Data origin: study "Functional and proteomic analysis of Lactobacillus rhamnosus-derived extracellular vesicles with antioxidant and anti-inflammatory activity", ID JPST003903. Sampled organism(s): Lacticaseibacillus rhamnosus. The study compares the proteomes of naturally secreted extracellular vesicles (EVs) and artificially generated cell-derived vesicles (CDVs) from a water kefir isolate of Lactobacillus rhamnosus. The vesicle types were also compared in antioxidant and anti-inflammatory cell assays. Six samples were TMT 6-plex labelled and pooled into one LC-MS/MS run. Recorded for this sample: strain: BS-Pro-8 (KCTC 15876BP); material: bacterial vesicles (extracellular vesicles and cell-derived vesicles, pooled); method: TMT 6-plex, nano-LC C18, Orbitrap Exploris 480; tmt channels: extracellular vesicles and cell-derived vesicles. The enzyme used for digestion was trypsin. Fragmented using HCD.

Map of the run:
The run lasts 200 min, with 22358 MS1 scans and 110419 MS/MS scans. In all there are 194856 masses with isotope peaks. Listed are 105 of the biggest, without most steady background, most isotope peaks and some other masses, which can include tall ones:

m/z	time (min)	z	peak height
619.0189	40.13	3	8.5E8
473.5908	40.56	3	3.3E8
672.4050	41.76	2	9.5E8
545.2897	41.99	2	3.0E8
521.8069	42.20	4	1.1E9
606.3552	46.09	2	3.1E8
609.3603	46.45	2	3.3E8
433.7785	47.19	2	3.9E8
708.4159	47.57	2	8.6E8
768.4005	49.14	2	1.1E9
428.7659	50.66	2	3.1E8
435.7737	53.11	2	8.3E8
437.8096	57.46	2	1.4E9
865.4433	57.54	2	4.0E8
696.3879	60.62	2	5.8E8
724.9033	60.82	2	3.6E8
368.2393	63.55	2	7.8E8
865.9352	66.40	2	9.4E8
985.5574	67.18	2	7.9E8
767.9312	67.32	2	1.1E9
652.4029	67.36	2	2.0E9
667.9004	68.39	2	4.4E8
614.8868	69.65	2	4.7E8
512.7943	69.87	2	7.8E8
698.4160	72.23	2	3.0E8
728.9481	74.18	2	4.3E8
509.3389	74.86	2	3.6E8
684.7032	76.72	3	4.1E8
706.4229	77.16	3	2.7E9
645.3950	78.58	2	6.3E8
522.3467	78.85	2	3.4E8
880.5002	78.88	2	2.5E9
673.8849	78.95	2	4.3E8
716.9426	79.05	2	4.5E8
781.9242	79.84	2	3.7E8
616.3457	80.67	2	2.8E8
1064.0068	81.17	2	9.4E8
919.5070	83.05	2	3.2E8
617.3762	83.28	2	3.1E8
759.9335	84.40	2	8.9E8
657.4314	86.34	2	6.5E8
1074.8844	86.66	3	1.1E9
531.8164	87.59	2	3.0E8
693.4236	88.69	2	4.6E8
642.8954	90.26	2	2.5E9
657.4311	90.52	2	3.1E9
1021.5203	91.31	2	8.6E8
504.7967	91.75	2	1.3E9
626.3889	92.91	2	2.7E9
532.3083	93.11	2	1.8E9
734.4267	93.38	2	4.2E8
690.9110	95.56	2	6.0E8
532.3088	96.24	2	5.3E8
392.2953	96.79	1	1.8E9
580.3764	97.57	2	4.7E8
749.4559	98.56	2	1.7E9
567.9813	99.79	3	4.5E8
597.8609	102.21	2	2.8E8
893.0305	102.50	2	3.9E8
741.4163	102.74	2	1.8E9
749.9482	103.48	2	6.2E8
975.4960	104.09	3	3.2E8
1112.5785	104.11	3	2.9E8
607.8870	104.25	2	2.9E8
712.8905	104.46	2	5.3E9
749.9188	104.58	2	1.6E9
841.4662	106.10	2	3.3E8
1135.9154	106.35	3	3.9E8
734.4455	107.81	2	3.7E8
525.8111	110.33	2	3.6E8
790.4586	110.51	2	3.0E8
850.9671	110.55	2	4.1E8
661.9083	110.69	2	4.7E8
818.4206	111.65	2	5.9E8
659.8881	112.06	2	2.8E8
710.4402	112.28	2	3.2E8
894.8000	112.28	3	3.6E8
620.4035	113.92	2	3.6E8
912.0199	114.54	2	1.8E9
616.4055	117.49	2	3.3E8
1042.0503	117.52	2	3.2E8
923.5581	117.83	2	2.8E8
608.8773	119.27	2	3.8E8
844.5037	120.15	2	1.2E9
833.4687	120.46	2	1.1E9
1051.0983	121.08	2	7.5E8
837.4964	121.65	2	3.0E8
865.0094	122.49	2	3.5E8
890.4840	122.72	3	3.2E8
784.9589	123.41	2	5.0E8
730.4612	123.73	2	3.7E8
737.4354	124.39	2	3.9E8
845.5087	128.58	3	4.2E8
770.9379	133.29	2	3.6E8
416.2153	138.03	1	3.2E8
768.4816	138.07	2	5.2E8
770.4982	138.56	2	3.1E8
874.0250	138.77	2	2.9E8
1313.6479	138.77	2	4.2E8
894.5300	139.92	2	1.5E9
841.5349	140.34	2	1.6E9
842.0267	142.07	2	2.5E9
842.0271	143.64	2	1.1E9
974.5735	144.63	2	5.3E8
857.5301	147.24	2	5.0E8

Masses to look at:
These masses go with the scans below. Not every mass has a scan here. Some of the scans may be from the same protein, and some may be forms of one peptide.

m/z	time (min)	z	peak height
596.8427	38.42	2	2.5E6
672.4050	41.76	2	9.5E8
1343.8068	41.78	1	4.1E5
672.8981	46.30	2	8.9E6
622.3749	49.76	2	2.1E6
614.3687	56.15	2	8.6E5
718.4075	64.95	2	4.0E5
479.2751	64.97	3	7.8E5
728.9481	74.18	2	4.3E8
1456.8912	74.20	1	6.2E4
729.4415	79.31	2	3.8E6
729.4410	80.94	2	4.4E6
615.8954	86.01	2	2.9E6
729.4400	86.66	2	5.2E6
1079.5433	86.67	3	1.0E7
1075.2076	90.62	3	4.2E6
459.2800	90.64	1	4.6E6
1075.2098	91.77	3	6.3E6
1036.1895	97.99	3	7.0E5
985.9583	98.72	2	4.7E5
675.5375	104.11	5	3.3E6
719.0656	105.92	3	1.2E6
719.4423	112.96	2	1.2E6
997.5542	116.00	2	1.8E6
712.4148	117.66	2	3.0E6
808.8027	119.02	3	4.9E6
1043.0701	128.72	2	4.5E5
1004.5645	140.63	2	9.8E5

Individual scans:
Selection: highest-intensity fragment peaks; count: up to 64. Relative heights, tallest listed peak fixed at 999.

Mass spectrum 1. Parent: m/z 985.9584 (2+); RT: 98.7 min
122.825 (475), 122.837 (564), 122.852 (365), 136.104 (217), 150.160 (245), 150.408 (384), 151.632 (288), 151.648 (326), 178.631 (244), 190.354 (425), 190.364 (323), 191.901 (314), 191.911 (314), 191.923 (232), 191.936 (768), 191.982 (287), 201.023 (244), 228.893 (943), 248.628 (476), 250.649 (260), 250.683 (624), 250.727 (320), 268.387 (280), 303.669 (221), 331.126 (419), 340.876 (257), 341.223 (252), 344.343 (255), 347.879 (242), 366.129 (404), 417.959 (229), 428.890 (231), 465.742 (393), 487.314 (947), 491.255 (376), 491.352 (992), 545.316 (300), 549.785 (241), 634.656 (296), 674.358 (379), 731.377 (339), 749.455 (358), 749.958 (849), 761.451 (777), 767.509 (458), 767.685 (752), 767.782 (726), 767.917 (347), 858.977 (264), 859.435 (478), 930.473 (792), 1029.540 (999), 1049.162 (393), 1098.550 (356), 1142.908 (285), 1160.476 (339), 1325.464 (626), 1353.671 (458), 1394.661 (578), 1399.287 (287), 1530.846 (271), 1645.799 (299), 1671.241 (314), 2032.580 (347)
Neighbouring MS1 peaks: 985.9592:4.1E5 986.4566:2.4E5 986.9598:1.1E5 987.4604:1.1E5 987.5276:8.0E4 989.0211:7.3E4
Peak annotations: 545.316 b_3, 674.358 b_4, 731.377 b_5, 859.435 b_6, 930.473 b_7, 1029.540 b_8, 1394.661 b_11, 331.126 y_3-H2O
Putative peptide: [TMT6plex]-SLDEGQAVSYDVEQSD
Confidence in the match: highly likely, 85%
From: Cold-shock protein (BWR10_02770, A0A0D6UDG8)

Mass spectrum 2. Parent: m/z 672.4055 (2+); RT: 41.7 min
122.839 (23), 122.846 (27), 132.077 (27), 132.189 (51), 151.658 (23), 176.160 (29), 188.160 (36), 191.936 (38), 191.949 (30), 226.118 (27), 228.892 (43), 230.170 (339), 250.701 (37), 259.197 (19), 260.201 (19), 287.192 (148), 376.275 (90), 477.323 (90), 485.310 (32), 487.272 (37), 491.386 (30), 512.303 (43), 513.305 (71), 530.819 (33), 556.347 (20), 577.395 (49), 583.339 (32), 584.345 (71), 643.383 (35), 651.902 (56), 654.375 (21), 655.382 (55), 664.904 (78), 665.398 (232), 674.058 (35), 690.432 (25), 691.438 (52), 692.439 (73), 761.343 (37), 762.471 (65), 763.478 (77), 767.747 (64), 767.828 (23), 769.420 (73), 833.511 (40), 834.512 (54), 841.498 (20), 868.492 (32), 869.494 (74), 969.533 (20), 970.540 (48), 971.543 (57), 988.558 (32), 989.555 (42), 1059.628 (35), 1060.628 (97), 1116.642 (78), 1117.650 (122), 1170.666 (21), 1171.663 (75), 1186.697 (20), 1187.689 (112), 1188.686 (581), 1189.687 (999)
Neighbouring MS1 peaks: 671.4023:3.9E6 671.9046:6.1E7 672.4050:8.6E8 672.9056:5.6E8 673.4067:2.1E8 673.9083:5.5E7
Peak annotations: 376.275 y_1, 477.323 y_2, 690.432 y_4, 287.192 b_1, 512.303 b_3, 583.339 b_4, 654.375 b_5, 259.197 a_1, 230.170 whole tag
Putative peptide: [TMT6plex]-GPQAANVTK[TMT6plex]
Confidence in the match: highly likely, 90%
From: Cold-shock protein (BWR10_02770, A0A0D6UDG8)

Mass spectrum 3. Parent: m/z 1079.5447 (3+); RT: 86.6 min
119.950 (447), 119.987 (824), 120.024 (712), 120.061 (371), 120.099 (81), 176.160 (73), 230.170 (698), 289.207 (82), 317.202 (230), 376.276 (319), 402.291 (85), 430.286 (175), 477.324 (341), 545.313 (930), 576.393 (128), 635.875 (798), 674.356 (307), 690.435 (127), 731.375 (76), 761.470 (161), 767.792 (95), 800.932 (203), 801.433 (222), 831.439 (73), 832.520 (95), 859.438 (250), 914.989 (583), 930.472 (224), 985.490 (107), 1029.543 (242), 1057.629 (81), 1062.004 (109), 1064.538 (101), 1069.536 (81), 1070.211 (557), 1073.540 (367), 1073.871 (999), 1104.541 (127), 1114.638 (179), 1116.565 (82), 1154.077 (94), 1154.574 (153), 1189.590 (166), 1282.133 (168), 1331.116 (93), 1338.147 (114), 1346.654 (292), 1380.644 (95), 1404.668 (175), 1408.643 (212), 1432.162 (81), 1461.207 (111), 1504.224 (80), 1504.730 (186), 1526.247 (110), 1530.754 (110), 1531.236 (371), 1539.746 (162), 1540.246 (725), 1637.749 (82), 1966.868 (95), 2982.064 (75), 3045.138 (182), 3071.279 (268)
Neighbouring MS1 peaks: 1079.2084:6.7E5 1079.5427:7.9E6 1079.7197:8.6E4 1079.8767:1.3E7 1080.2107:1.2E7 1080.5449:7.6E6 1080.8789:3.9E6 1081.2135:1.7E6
Peak annotations: -
Putative peptide: unidentified

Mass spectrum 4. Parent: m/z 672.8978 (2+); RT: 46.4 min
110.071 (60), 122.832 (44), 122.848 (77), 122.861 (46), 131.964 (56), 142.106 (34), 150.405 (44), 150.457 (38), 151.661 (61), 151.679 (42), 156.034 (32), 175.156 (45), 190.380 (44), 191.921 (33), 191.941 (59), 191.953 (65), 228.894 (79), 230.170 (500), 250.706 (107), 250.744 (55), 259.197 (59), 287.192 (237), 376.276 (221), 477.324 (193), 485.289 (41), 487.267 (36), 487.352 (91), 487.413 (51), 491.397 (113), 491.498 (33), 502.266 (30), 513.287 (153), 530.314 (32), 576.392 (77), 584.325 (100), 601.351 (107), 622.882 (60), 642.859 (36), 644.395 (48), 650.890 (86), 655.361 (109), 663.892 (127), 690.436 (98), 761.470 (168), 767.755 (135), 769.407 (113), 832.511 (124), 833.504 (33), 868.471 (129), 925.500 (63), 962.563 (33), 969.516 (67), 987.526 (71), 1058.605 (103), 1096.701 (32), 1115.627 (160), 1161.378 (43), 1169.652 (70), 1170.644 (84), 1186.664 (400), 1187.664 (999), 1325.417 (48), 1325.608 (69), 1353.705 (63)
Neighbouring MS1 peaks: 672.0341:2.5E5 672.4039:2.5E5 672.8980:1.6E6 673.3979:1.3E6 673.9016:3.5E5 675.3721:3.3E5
Against scan 2, this peptide measures about 0.98 Da heavier. Shared peaks include scan 2's b_1, y_1, y_2 and y_4. Moved by the same mass: that scan's b_3 to 513.287, b_4 to 584.325, b_5 to 655.361.
Peak annotations: 376.276 y_1, 477.324 y_2, 576.392 y_3, 690.436 y_4, 761.470 y_5, 832.511 y_6, 1058.605 y_8, 287.192 b_1, 513.287 b_3, 584.325 b_4, 655.361 b_5, 769.407 b_6, 868.471 b_7, 969.516 b_8, 259.197 a_1, 485.289 a_3, 663.892 parent-H2O++, 230.170 whole tag
Putative peptide: [TMT6plex]-GPQ[Deamidated]AANVTK[TMT6plex]
Confidence in the match: almost certain, 98%
From: Cold-shock protein (BWR10_02770, A0A0D6UDG8)

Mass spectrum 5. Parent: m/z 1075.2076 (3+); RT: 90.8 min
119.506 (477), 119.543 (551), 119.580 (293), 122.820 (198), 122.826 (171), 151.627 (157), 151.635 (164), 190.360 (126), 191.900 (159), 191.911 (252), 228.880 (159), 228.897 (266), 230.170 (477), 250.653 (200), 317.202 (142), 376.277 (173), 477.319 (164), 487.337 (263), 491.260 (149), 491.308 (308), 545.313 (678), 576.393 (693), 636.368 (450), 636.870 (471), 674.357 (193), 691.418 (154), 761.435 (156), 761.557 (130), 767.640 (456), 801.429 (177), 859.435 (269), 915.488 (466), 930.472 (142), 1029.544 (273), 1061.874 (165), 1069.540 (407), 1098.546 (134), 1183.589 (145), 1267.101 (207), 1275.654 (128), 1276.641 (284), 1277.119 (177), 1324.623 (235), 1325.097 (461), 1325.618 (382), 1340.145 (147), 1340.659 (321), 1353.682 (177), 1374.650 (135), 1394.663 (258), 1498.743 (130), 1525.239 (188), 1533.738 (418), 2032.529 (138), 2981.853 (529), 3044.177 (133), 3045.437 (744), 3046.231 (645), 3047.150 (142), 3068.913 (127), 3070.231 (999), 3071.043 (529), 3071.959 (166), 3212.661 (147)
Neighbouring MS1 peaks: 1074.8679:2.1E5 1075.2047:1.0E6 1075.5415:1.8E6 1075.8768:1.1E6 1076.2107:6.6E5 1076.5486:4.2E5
Compared with scan 4, this peptide measures about 1878.82 Da heavier. The peaks in common include that scan's y_1, y_2 and y_3.
Peak annotations: 376.277 y_1, 477.319 y_2, 576.393 y_3, 691.418 y_4, 636.368 y_10++, 801.429 y_13++, 915.488 y_15++, 1340.145 y_23++, 317.202 b_1, 545.313 b_3, 674.357 b_4, 859.435 b_6, 930.472 b_7, 1029.544 b_8, 1394.663 b_11, 1267.101 b_22++, 1324.623 b_23++, 1069.540 parent-NH3+++, 230.170 whole tag, 636.870 y_10++ M+1
Putative peptide: [TMT6plex]-SLDEGQAVSYDVEQSDRGPQAAN[Deamidated]VTK[TMT6plex]
Confidence in the match: almost certain, 99%
From: Cold-shock protein (BWR10_02770, A0A0D6UDG8)

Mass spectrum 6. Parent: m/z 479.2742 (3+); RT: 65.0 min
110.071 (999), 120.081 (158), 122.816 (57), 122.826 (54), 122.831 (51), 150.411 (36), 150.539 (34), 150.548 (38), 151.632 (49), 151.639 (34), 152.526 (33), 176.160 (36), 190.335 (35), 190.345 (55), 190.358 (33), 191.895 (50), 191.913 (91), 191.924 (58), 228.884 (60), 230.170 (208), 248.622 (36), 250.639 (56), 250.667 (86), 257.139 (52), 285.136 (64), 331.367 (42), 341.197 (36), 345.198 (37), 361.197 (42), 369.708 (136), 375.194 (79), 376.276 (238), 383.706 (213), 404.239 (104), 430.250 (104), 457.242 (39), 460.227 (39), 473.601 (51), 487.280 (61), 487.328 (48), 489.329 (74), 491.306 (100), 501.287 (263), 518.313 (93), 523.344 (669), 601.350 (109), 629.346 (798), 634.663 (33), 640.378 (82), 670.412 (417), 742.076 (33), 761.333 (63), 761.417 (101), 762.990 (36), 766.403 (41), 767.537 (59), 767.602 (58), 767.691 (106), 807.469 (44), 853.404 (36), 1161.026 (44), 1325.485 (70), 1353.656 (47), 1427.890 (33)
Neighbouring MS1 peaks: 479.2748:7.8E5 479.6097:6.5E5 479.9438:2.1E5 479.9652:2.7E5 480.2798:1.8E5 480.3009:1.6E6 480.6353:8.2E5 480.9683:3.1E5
Peak annotations: 376.276 y_1, 523.344 y_2, 670.412 y_3, 807.469 y_4, 404.239 y_4++, 430.250 b_2, 501.287 b_3, 629.346 b_4, 766.403 b_5, 383.706 b_5++, 457.242 b_6++, 375.194 b_5-NH3++, 601.350 a_4, 473.601 parent-NH3+++, 257.139 internal-HF-CO, 285.136 internal-HF, 110.071 imm(H), 120.081 imm(F), 230.170 whole tag
Putative peptide: [TMT6plex]-EAAQHFFK[TMT6plex]
Confidence in the match: almost certain, 99%
From: Aminotransferase (E6L36_10750, A0AB74IG97)

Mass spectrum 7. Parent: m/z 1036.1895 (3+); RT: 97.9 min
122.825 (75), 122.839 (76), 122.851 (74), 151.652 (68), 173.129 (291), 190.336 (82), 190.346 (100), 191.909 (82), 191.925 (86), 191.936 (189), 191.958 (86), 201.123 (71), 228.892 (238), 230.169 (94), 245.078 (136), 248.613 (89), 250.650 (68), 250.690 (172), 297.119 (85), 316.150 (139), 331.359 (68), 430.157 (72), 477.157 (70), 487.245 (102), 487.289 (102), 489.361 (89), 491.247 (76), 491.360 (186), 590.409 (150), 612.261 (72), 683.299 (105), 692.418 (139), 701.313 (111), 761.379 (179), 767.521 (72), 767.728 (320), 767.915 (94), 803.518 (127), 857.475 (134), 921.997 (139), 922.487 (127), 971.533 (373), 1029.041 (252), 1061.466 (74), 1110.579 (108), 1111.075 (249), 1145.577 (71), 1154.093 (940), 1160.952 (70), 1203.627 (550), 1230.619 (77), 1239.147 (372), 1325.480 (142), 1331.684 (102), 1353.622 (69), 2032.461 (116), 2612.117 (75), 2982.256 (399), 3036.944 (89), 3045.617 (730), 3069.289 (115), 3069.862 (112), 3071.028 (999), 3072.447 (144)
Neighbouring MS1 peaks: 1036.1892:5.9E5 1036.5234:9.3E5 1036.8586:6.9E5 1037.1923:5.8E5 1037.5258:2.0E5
Peak annotations: 489.361 y_2, 590.409 y_3, 803.518 y_5, 692.418 y_11++, 857.475 y_14++, 921.997 y_15++, 971.533 y_16++, 1029.041 y_17++, 1110.579 y_18++, 1154.093 y_19++, 1203.627 y_20++, 1239.147 y_21++, 1331.684 y_23++, 201.123 b_2, 316.150 b_3, 701.313 b_7, 1145.577 y_19-NH3++, 612.261 b_6-H2O, 683.299 b_7-H2O, 173.129 a_2, 430.157 internal-DEGQ, 230.169 whole tag, 1111.075 y_18++ M+1
Putative peptide: SLDEGQAVSYDVEQSDRGPQAANVTK[TMT6plex]L
Confidence in the match: almost certain, 99%
From: Cold-shock protein (BWR10_02770, A0A0D6UDG8)

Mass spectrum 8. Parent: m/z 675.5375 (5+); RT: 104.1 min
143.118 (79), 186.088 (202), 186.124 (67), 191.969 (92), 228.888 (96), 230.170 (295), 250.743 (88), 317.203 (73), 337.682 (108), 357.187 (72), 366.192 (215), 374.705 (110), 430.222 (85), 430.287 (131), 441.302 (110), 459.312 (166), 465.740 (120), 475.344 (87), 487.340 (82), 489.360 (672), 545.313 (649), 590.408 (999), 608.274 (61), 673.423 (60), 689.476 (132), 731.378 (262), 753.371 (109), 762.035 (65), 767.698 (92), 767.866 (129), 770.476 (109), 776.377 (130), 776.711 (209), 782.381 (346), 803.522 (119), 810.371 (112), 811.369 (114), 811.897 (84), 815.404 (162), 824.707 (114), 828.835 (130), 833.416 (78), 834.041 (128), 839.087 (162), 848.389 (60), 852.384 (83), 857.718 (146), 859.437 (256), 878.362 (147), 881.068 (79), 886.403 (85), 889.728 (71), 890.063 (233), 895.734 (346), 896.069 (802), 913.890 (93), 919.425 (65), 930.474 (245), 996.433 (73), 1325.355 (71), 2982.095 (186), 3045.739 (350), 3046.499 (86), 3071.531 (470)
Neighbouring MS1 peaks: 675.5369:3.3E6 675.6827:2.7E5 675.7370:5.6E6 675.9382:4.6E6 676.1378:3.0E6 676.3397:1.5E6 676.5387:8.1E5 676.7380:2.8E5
Peak annotations: 489.360 y_2, 590.408 y_3, 689.476 y_4, 803.522 y_5, 753.371 y_18+++, 782.381 y_19+++, 815.404 y_20+++, 839.087 y_21+++, 317.203 b_1, 430.287 b_2, 545.313 b_3, 731.378 b_5, 859.437 b_6, 930.474 b_7, 230.170 whole tag
Putative peptide: [TMT6plex]-SLDEGQAVSYDVEQSDRGPQAANVTK[TMT6plex]L + a calcium ion in place of two protons (+37.947 Da) (site open)
Confidence in the match: about even, 40%
From: Cold-shock protein (BWR10_02770, A0A0D6UDG8), if the peptide is right

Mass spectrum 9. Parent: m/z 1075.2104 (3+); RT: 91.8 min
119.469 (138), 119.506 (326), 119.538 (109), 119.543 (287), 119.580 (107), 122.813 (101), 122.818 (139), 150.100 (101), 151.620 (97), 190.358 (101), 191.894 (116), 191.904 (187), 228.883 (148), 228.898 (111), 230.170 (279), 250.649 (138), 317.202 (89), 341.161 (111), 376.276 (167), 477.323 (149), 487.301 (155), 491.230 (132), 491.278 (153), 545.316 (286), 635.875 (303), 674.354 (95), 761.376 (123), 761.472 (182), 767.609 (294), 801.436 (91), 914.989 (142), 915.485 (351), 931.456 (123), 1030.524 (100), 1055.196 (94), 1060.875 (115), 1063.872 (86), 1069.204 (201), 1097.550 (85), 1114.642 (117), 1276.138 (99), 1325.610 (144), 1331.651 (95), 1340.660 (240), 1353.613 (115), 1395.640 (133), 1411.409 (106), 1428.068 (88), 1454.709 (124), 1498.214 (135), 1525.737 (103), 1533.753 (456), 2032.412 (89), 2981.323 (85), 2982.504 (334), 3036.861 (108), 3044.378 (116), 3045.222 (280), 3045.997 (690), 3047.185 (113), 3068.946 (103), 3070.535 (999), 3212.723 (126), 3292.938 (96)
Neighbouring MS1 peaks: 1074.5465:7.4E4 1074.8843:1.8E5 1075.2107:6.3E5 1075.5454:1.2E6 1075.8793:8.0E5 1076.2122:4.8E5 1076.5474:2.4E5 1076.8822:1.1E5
Same precursor as scan 5. A modification may sit on another residue here, which would move the fragments between the two sites. Shared peaks include that scan's b_1, b_3, b_4, y_1 and y_2.
Peak annotations: 376.276 y_1, 477.323 y_2, 761.472 y_5, 1114.642 y_9, 635.875 y_10++, 914.989 y_15++, 1097.550 y_18++, 317.202 b_1, 545.316 b_3, 674.354 b_4, 931.456 b_7, 1030.524 b_8, 1395.640 b_11, 1331.651 y_23-NH3++, 1069.204 parent-H2O+++, 230.170 whole tag
Putative peptide: [TMT6plex]-SLDEGQ[Deamidated]AVSYDVEQSDRGPQAANVTK[TMT6plex]
Confidence in the match: highly likely, 85%
From: Cold-shock protein (BWR10_02770, A0A0D6UDG8)

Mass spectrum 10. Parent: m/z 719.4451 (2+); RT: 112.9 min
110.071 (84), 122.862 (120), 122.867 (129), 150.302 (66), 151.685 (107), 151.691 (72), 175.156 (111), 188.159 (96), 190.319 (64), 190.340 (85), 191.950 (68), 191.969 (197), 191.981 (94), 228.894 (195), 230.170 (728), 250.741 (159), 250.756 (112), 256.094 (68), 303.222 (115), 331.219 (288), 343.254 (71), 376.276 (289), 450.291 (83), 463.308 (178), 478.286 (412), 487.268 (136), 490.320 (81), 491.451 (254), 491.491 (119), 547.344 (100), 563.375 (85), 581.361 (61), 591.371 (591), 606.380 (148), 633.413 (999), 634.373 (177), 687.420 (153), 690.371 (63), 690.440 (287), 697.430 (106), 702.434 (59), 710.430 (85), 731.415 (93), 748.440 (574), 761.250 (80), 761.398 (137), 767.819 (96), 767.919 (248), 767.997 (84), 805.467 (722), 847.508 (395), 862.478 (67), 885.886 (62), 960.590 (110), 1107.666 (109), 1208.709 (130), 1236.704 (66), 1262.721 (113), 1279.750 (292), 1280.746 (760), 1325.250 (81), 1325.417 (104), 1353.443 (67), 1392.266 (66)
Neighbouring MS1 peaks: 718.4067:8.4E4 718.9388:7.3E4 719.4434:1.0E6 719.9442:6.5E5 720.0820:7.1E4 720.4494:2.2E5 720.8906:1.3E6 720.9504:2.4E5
Peak annotations: 376.276 y_1, 463.308 y_2, 633.413 y_4, 748.440 y_5, 847.508 y_6, 960.590 y_7, 1107.666 y_8, 331.219 b_1, 478.286 b_2, 591.371 b_3, 690.440 b_4, 805.467 b_5, 731.415 y_5-NH3, 303.222 a_1, 450.291 a_2, 563.375 a_3, 710.430 parent-H2O++, 230.170 whole tag
Putative peptide: [TMT6plex]-TFIVN[Deamidated]GLSK[TMT6plex]
Confidence in the match: almost certain, 99%
From: Aminotransferase (E6L36_10750, A0AB74IG97)

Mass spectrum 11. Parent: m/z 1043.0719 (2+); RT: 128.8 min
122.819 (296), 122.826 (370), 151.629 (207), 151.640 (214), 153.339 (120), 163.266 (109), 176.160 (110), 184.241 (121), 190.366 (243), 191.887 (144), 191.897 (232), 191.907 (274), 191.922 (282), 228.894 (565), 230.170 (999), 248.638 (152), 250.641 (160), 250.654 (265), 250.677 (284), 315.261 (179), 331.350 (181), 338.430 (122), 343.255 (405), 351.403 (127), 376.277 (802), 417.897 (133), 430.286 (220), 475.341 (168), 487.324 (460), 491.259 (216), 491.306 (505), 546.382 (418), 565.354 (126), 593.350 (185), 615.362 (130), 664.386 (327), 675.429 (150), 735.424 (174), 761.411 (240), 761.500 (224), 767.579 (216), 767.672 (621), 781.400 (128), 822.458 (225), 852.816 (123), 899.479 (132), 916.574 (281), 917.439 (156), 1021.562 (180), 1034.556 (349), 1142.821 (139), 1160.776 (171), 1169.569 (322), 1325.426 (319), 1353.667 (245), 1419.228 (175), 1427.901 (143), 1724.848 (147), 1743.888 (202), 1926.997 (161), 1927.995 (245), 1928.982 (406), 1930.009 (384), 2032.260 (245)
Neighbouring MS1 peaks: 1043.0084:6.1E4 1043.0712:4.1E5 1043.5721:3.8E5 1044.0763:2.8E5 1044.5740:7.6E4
Peak annotations: 376.277 y_1, 475.341 y_2, 546.382 y_3, 675.429 y_4, 916.574 y_6, 343.255 b_1, 430.286 b_2, 593.350 b_3, 664.386 b_4, 735.424 b_5, 822.458 b_6, 1169.569 b_9, 315.261 a_1, 565.354 a_3, 1034.556 parent-NH3++, 230.170 whole tag
Putative peptide: [TMT6plex]-ISYAASMTDLQEAVK[TMT6plex]
Confidence in the match: almost certain, 99%
From: Aminotransferase (E6L36_10750, A0AB74IG97)

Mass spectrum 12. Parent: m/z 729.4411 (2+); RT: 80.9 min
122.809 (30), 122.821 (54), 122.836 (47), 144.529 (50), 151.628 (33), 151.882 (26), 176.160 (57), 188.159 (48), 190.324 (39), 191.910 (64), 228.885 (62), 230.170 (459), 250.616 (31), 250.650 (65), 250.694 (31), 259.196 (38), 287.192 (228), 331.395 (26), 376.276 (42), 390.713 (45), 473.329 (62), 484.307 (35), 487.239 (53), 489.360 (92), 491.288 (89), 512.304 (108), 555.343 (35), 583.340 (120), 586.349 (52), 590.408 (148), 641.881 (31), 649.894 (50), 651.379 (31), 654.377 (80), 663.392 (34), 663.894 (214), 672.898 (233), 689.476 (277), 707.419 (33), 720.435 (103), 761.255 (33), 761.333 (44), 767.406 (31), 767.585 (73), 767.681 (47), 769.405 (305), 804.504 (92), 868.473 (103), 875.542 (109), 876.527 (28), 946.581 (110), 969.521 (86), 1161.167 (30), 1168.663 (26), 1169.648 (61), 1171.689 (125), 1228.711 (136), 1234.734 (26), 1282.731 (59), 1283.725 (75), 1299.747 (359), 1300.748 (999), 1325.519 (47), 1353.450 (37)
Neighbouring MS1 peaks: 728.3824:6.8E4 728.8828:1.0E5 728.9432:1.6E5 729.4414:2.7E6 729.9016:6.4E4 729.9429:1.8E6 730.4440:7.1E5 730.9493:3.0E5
Against scan 4, this peptide measures about 113.09 Da heavier. The peaks in common include that scan's b_1, b_6, b_7 and b_8. Shifted by that mass: scan 4's y_1 to 489.360 (y_2 here), y_2 to 590.408 (y_3 here), y_3 to 689.476 (y_4 here), y_8 to 1171.689 (y_9 here).
Peak annotations: 489.360 y_2, 590.408 y_3, 689.476 y_4, 804.504 y_5, 875.542 y_6, 946.581 y_7, 1171.689 y_9, 586.349 y_9++, 287.192 b_1, 512.304 b_3, 583.340 b_4, 654.377 b_5, 769.405 b_6, 868.473 b_7, 969.521 b_8, 663.894 b_9++, 259.196 a_1, 484.307 a_3, 555.343 a_4, 720.435 parent-H2O++, 230.170 whole tag
Putative peptide: [TMT6plex]-GPQAAN[Deamidated]VTK[TMT6plex]L
Confidence in the match: almost certain, 99%
From: Cold-shock protein (BWR10_02770, A0A0D6UDG8)

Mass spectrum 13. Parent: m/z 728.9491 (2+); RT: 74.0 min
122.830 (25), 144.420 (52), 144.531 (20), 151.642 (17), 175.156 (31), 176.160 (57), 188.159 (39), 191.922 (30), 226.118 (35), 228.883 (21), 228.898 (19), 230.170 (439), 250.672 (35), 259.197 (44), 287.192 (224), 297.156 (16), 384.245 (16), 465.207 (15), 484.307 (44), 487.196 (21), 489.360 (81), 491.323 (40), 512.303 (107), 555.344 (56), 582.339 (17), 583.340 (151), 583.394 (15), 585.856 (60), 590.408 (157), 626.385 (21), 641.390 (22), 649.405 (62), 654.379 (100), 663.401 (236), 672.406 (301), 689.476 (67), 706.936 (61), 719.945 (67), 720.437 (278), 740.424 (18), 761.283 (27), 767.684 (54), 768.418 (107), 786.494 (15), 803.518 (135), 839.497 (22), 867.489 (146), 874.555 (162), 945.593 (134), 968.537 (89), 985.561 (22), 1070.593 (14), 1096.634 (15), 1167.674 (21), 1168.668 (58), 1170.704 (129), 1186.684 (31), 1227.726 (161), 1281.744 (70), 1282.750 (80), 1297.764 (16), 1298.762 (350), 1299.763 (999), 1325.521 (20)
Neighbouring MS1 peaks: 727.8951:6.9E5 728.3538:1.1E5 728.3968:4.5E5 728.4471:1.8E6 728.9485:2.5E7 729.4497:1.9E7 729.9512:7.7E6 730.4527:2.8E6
Relative to scan 12, this peptide measures about 0.98 Da lighter. The peaks in common include scan 12's b_1, b_3, b_4, b_5, y_2, y_3 and y_4. Shifted by that mass, divided by the ion's charge: scan 12's b_6 to 768.418, b_7 to 867.489, b_8 to 968.537, b_9++ to 663.401, y_5 to 803.518.
Peak annotations: 489.360 y_2, 590.408 y_3, 689.476 y_4, 803.518 y_5, 874.555 y_6, 945.593 y_7, 1170.704 y_9, 585.856 y_9++, 287.192 b_1, 384.245 b_2, 512.303 b_3, 583.340 b_4, 654.379 b_5, 768.418 b_6, 867.489 b_7, 968.537 b_8, 663.401 b_9++, 786.494 y_5-NH3, 259.197 a_1, 484.307 a_3, 555.344 a_4, 626.385 a_5, 740.424 a_6, 839.497 a_7, 719.945 parent-H2O++, 720.437 parent-NH3++, 226.118 internal-PQ, 297.156 internal-PQA, 230.170 whole tag
Putative peptide: [TMT6plex]-GPQAANVTK[TMT6plex]L
Confidence in the match: almost certain, 99%
From: Cold-shock protein (BWR10_02770, A0A0D6UDG8)

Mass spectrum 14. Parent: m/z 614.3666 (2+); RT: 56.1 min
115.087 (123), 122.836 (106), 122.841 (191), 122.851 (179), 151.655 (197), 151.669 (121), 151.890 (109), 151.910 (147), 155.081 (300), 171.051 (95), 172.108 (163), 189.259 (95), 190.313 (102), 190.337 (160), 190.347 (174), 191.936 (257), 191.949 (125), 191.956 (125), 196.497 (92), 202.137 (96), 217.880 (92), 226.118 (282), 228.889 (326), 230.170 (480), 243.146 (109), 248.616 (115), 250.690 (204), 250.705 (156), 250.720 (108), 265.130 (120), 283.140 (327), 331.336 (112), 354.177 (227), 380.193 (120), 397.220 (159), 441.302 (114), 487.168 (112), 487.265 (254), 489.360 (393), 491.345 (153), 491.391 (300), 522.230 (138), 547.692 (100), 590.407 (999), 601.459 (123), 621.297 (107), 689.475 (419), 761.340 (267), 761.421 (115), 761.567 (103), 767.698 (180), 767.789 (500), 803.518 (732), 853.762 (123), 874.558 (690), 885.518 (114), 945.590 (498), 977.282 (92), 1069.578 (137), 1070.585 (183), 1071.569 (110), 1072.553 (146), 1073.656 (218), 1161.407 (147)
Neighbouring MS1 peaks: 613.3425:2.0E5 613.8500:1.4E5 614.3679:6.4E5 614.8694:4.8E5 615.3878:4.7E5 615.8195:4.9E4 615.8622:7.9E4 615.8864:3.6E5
Relative to scan 13, this peptide measures about 229.17 Da lighter. Shared peaks include scan 13's y_2, y_3, y_4, y_5, y_6 and y_7. Shifted by that mass: scan 13's b_2 to 155.081, b_3 to 283.140, b_4 to 354.177.
Peak annotations: 489.360 y_2, 590.407 y_3, 689.475 y_4, 803.518 y_5, 874.558 y_6, 945.590 y_7, 1073.656 y_8, 155.081 b_2, 283.140 b_3, 354.177 b_4, 265.130 b_3-H2O, 522.230 b_6-NH3, 621.297 b_7-NH3, 230.170 whole tag
Putative peptide: GPQAANVTK[TMT6plex]L
Confidence in the match: almost certain, 99%
From: Cold-shock protein (BWR10_02770, A0A0D6UDG8)

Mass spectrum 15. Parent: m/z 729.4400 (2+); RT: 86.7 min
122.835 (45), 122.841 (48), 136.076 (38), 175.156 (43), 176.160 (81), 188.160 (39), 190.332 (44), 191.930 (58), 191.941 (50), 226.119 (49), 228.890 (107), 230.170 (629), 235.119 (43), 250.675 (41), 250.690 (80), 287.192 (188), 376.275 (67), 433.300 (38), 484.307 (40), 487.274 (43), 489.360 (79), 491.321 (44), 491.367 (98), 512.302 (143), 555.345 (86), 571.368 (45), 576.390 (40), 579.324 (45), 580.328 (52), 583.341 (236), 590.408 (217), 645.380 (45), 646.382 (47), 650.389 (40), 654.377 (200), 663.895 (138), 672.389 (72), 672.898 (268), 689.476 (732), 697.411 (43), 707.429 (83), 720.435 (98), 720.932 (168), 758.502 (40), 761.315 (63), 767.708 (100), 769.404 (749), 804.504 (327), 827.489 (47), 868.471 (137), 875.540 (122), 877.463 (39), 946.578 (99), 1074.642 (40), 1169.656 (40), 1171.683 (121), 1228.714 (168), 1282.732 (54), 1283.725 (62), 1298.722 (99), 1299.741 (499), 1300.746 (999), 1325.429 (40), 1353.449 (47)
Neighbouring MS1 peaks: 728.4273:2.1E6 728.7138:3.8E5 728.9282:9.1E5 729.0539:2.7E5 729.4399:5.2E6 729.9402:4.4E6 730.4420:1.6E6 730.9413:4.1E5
The same precursor as scan 12, but 6 min later. Recurring here: that scan's b_9++, y_2, y_3, y_4, y_5, y_6, y_7 and y_9.
Peak annotations: 489.360 y_2, 590.408 y_3, 689.476 y_4, 804.504 y_5, 875.540 y_6, 946.578 y_7, 1074.642 y_8, 1171.683 y_9, 287.192 b_1, 512.302 b_3, 583.341 b_4, 654.377 b_5, 769.404 b_6, 868.471 b_7, 663.895 b_9++, 484.307 a_3, 555.345 a_4, 720.435 parent-H2O++, 720.932 parent-NH3++, 226.119 internal-PQ, 230.170 whole tag
Putative peptide: [TMT6plex]-GPQAAN[Deamidated]VTK[TMT6plex]L
Confidence in the match: almost certain, 99%
From: Cold-shock protein (BWR10_02770, A0A0D6UDG8)

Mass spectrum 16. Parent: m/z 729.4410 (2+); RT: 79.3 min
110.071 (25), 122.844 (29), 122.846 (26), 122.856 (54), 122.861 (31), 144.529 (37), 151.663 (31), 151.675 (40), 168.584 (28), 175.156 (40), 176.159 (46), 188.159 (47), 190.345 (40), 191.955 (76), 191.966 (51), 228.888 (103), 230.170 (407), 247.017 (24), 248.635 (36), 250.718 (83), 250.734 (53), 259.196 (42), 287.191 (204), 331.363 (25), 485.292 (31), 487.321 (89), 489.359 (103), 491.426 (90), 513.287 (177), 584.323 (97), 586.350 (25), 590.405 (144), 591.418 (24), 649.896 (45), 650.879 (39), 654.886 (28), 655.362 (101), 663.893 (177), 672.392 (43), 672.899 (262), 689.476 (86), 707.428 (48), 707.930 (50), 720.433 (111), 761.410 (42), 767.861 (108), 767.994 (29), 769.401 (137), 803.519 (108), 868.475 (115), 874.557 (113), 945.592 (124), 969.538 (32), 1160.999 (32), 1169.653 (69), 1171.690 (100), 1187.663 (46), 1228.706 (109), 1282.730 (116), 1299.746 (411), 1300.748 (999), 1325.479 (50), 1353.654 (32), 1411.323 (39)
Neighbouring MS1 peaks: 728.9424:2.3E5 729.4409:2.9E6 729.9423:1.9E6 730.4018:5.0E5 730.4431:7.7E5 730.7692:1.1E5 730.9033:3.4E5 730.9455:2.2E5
The same precursor as scan 12, but 2 min earlier. A modification may sit on another residue here, which would move the fragments between the two sites. Recurring here: scan 12's b_6, b_7, b_9++, y_2, y_3, y_4, y_9 and y_9++.
Peak annotations: 489.359 y_2, 590.405 y_3, 689.476 y_4, 803.519 y_5, 874.557 y_6, 945.592 y_7, 1171.690 y_9, 586.350 y_9++, 287.191 b_1, 513.287 b_3, 584.323 b_4, 655.362 b_5, 769.401 b_6, 868.475 b_7, 663.893 b_9++, 654.886 b_9-H2O++, 259.196 a_1, 485.292 a_3, 720.433 parent-H2O++, 230.170 whole tag
Putative peptide: [TMT6plex]-GPQ[Deamidated]AANVTK[TMT6plex]L
Confidence in the match: almost certain, 98%
From: Cold-shock protein (BWR10_02770, A0A0D6UDG8)

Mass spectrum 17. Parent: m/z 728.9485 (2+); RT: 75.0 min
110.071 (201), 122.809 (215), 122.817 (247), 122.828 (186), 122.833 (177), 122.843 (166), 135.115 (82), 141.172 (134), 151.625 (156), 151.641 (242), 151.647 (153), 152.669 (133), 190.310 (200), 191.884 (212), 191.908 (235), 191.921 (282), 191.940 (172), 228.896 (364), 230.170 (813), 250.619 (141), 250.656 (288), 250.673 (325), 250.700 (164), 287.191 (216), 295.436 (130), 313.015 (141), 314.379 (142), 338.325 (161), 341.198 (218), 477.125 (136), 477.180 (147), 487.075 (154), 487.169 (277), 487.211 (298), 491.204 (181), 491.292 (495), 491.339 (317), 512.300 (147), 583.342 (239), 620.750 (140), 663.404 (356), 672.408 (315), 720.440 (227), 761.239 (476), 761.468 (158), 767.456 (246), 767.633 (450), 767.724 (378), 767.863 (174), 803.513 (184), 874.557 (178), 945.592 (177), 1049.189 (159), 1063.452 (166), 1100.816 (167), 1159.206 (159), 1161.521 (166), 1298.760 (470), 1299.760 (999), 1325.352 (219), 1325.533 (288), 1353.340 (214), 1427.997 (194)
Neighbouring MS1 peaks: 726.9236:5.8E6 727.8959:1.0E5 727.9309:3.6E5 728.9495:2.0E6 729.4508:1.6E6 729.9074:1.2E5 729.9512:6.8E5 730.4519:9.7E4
The same precursor as scan 13. Recurring here: that scan's b_1, b_3, b_4, b_9++, y_5, y_6 and y_7.
Peak annotations: 803.513 y_5, 874.557 y_6, 945.592 y_7, 287.191 b_1, 512.300 b_3, 583.342 b_4, 663.404 b_9++, 720.440 parent-NH3++, 230.170 whole tag
Putative peptide: [TMT6plex]-GPQAANVTK[TMT6plex]L
Confidence in the match: highly likely, 90%
From: Cold-shock protein (BWR10_02770, A0A0D6UDG8)

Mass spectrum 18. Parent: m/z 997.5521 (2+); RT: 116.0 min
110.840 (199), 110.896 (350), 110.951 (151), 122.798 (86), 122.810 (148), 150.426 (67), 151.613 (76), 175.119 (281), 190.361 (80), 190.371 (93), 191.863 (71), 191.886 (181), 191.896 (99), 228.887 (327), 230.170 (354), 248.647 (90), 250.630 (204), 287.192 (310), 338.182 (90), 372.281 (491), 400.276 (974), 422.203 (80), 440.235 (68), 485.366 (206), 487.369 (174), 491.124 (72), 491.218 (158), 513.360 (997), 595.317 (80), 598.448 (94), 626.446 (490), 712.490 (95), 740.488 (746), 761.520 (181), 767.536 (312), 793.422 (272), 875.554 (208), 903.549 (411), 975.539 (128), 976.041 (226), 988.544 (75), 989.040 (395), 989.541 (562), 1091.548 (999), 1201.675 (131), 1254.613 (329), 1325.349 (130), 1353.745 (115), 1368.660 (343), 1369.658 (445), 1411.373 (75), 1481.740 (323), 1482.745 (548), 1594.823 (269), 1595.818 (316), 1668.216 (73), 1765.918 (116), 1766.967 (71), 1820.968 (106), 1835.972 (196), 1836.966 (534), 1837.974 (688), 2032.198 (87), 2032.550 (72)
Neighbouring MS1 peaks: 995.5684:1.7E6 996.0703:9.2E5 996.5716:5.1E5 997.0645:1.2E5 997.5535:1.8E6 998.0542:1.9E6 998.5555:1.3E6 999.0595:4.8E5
Peak annotations: 175.119 y_1, 338.182 y_2, 595.317 y_5, 793.422 y_7, 1091.548 y_10, 1254.613 y_11, 1368.660 y_12, 1481.740 y_13, 1594.823 y_14, 287.192 b_1, 400.276 b_2, 513.360 b_3, 626.446 b_4, 740.488 b_5, 903.549 b_6, 1201.675 b_9, 422.203 y_3-NH3, 372.281 a_2, 485.366 a_3, 598.448 a_4, 712.490 a_5, 875.554 a_6, 988.544 parent-H2O++, 989.040 parent-NH3++, 230.170 whole tag, 989.541 parent-NH3++ M+1, 1369.658 y_12 M+1, 1482.745 y_13 M+1, 1595.818 y_14 M+1
Putative peptide: [TMT6plex]-GIILNYPSNPTGVTYR
Confidence in the match: almost certain, 99%
From: Aminotransferase (E6L36_10750, A0AB74IG97)

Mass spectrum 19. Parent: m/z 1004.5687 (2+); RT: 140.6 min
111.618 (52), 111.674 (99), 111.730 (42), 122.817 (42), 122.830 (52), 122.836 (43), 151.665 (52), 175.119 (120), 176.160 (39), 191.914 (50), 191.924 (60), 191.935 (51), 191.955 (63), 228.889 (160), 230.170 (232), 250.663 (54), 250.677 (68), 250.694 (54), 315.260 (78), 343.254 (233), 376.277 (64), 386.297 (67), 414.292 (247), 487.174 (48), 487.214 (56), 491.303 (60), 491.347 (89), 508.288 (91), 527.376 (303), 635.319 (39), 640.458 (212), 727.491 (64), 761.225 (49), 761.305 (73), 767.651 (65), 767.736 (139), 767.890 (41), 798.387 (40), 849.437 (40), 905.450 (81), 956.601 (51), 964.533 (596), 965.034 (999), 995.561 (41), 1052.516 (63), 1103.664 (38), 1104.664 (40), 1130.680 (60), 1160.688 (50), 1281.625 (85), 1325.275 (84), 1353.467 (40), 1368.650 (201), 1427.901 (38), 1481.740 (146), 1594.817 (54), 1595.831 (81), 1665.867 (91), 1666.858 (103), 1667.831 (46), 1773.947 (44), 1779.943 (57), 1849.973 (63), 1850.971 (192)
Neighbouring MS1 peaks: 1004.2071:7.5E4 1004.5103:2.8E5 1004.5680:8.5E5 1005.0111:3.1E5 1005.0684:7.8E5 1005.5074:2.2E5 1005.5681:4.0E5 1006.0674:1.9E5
Peak annotations: 175.119 y_1, 508.288 y_4, 905.450 y_9, 1052.516 y_10, 1281.625 y_13, 1368.650 y_14, 1481.740 y_15, 1594.817 y_16, 1665.867 y_17, 343.254 b_1, 414.292 b_2, 527.376 b_3, 640.458 b_4, 727.491 b_5, 956.601 b_8, 1103.664 b_9, 1160.688 b_10, 315.260 a_1, 386.297 a_2, 995.561 parent-H2O++, 230.170 whole tag, 1104.664 b_9 M+1, 1595.831 y_16 M+1, 1666.858 y_17 M+1
Putative peptide: [TMT6plex]-LALISGTAFGPGGEGYIR
Confidence in the match: highly likely, 90%
From: Aminotransferase (E6L36_10750, A0AB74IG97)

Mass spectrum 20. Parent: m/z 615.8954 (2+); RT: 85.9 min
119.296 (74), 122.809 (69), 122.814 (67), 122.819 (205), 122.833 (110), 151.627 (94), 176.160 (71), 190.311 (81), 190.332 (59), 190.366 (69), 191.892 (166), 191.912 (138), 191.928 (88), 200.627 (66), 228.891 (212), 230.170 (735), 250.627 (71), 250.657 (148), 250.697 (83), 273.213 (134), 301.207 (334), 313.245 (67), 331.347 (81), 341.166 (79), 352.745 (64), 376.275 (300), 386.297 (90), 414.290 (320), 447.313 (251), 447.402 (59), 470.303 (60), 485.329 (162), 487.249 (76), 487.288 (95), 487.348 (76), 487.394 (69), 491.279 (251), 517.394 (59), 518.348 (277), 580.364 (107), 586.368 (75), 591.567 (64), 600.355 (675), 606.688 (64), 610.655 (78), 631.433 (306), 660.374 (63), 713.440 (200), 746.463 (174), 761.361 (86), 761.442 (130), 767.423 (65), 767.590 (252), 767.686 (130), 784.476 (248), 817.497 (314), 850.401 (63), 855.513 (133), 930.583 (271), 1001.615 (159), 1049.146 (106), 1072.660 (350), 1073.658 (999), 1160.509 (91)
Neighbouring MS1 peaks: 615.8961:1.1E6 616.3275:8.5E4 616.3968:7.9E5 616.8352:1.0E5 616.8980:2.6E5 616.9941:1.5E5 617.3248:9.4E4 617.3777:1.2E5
Peak annotations: 376.275 y_1, 447.313 y_2, 518.348 y_3, 631.433 y_4, 746.463 y_5, 817.497 y_6, 930.583 y_7, 301.207 b_1, 414.290 b_2, 485.329 b_3, 600.355 b_4, 713.440 b_5, 784.476 b_6, 855.513 b_7, 273.213 a_1, 386.297 a_2, 230.170 whole tag
Putative peptide: [TMT6plex]-AIADIAAK[TMT6plex]
Confidence in the match: almost certain, 99%
From: Aminotransferase (E6L36_10750, A0AB74IG97)

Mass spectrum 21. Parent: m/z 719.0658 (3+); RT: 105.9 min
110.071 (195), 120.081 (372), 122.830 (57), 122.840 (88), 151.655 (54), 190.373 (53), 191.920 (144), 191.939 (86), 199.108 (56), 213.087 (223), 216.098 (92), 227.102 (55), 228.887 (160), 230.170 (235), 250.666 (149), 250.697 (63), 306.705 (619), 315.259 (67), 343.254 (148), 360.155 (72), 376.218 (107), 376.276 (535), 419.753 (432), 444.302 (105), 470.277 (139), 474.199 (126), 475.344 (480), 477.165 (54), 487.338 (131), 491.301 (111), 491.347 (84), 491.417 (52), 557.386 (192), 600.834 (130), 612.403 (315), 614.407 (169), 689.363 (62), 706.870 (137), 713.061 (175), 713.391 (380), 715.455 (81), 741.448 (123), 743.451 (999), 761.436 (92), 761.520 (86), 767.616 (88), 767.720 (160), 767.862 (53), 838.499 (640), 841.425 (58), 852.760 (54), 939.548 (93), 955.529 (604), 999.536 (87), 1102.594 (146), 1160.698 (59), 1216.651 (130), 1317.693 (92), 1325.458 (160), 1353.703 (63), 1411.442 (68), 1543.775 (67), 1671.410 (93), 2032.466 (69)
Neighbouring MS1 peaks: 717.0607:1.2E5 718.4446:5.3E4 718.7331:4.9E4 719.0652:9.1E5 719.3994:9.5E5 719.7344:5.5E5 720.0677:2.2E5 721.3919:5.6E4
Peak annotations: 376.276 y_1, 475.344 y_2, 612.403 y_3, 306.705 y_3++, 741.448 y_4, 838.499 y_5, 419.753 y_5++, 939.548 y_6, 470.277 y_6++, 600.834 y_8++, 706.870 y_10++, 343.254 b_1, 444.302 b_2, 557.386 b_3, 614.407 b_4, 743.451 b_5, 955.529 b_7, 1102.594 b_8, 1216.651 b_9, 1317.693 b_10, 1543.775 b_12, 315.259 a_1, 715.455 a_5, 713.061 parent-H2O+++, 713.391 parent-NH3+++, 199.108 internal-TP, 213.087 internal-PD, 216.098 internal-NT, 227.102 internal-EP, 360.155 internal-PDF, 474.199 internal-PDFN, 110.071 imm(H), 120.081 imm(F), 230.170 whole tag
Putative peptide: [TMT6plex]-LTLGEPDFNTPEHVK[TMT6plex]
Confidence in the match: almost certain, 99%
From: Aminotransferase (E6L36_10750, A0AB74IG97)

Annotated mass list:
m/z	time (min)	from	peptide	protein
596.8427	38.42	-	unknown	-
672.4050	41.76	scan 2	[TMT6plex]-GPQAANVTK[TMT6plex]	Cold-shock protein (A0A0D6UDG8)
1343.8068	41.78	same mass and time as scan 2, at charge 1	[TMT6plex]-GPQAANVTK[TMT6plex]	Cold-shock protein (A0A0D6UDG8)
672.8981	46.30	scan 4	[TMT6plex]-GPQ[Deamidated]AANVTK[TMT6plex]	Cold-shock protein (A0A0D6UDG8)
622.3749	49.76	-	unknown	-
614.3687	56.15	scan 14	GPQAANVTK[TMT6plex]L	Cold-shock protein (A0A0D6UDG8)
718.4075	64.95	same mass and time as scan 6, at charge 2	[TMT6plex]-EAAQHFFK[TMT6plex]	Aminotransferase (A0AB74IG97)
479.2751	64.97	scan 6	[TMT6plex]-EAAQHFFK[TMT6plex]	Aminotransferase (A0AB74IG97)
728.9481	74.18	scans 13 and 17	[TMT6plex]-GPQAANVTK[TMT6plex]L	Cold-shock protein (A0A0D6UDG8)
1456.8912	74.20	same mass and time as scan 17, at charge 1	[TMT6plex]-GPQAANVTK[TMT6plex]L	Cold-shock protein (A0A0D6UDG8)
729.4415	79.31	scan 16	[TMT6plex]-GPQ[Deamidated]AANVTK[TMT6plex]L	Cold-shock protein (A0A0D6UDG8)
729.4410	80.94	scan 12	[TMT6plex]-GPQAAN[Deamidated]VTK[TMT6plex]L	Cold-shock protein (A0A0D6UDG8)
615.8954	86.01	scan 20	[TMT6plex]-AIADIAAK[TMT6plex]	Aminotransferase (A0AB74IG97)
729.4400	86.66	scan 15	[TMT6plex]-GPQAAN[Deamidated]VTK[TMT6plex]L	Cold-shock protein (A0A0D6UDG8)
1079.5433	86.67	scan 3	unknown	-
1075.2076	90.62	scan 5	[TMT6plex]-SLDEGQAVSYDVEQSDRGPQAAN[Deamidated]VTK[TMT6plex]	Cold-shock protein (A0A0D6UDG8)
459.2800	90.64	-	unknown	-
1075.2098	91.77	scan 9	[TMT6plex]-SLDEGQ[Deamidated]AVSYDVEQSDRGPQAANVTK[TMT6plex]	Cold-shock protein (A0A0D6UDG8)
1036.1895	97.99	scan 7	SLDEGQAVSYDVEQSDRGPQAANVTK[TMT6plex]L	Cold-shock protein (A0A0D6UDG8)
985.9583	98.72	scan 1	[TMT6plex]-SLDEGQAVSYDVEQSD	Cold-shock protein (A0A0D6UDG8)
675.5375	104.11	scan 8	[TMT6plex]-SLDEGQAVSYDVEQSDRGPQAANVTK[TMT6plex]L plus a calcium ion in place of two protons (+37.947 Da), site not determined (only a guess)	Cold-shock protein (A0A0D6UDG8), if the peptide is right
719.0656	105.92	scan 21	[TMT6plex]-LTLGEPDFNTPEHVK[TMT6plex]	Aminotransferase (A0AB74IG97)
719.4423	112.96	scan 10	[TMT6plex]-TFIVN[Deamidated]GLSK[TMT6plex]	Aminotransferase (A0AB74IG97)
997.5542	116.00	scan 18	[TMT6plex]-GIILNYPSNPTGVTYR	Aminotransferase (A0AB74IG97)
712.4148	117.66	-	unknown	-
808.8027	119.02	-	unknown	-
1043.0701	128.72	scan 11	[TMT6plex]-ISYAASMTDLQEAVK[TMT6plex]	Aminotransferase (A0AB74IG97)
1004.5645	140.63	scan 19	[TMT6plex]-LALISGTAFGPGGEGYIR	Aminotransferase (A0AB74IG97)

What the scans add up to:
- Scans 1, 2, 4, 5, 7, 9, 12, 13, 14, 15, 16 and 17: 5 peptides of Cold-shock protein (BWR10_02770, A0A0D6UDG8). These scans cover residues 40-66 of its 66 residues. Scan 8 may belong here too.
- Scans 6, 10, 11, 18, 19, 20 and 21: 7 peptides of Aminotransferase (E6L36_10750, A0AB74IG97). These scans cover residues 34-48, 73-80, 169-184, 190-197, 228-236 and 347-379 of its 390 residues.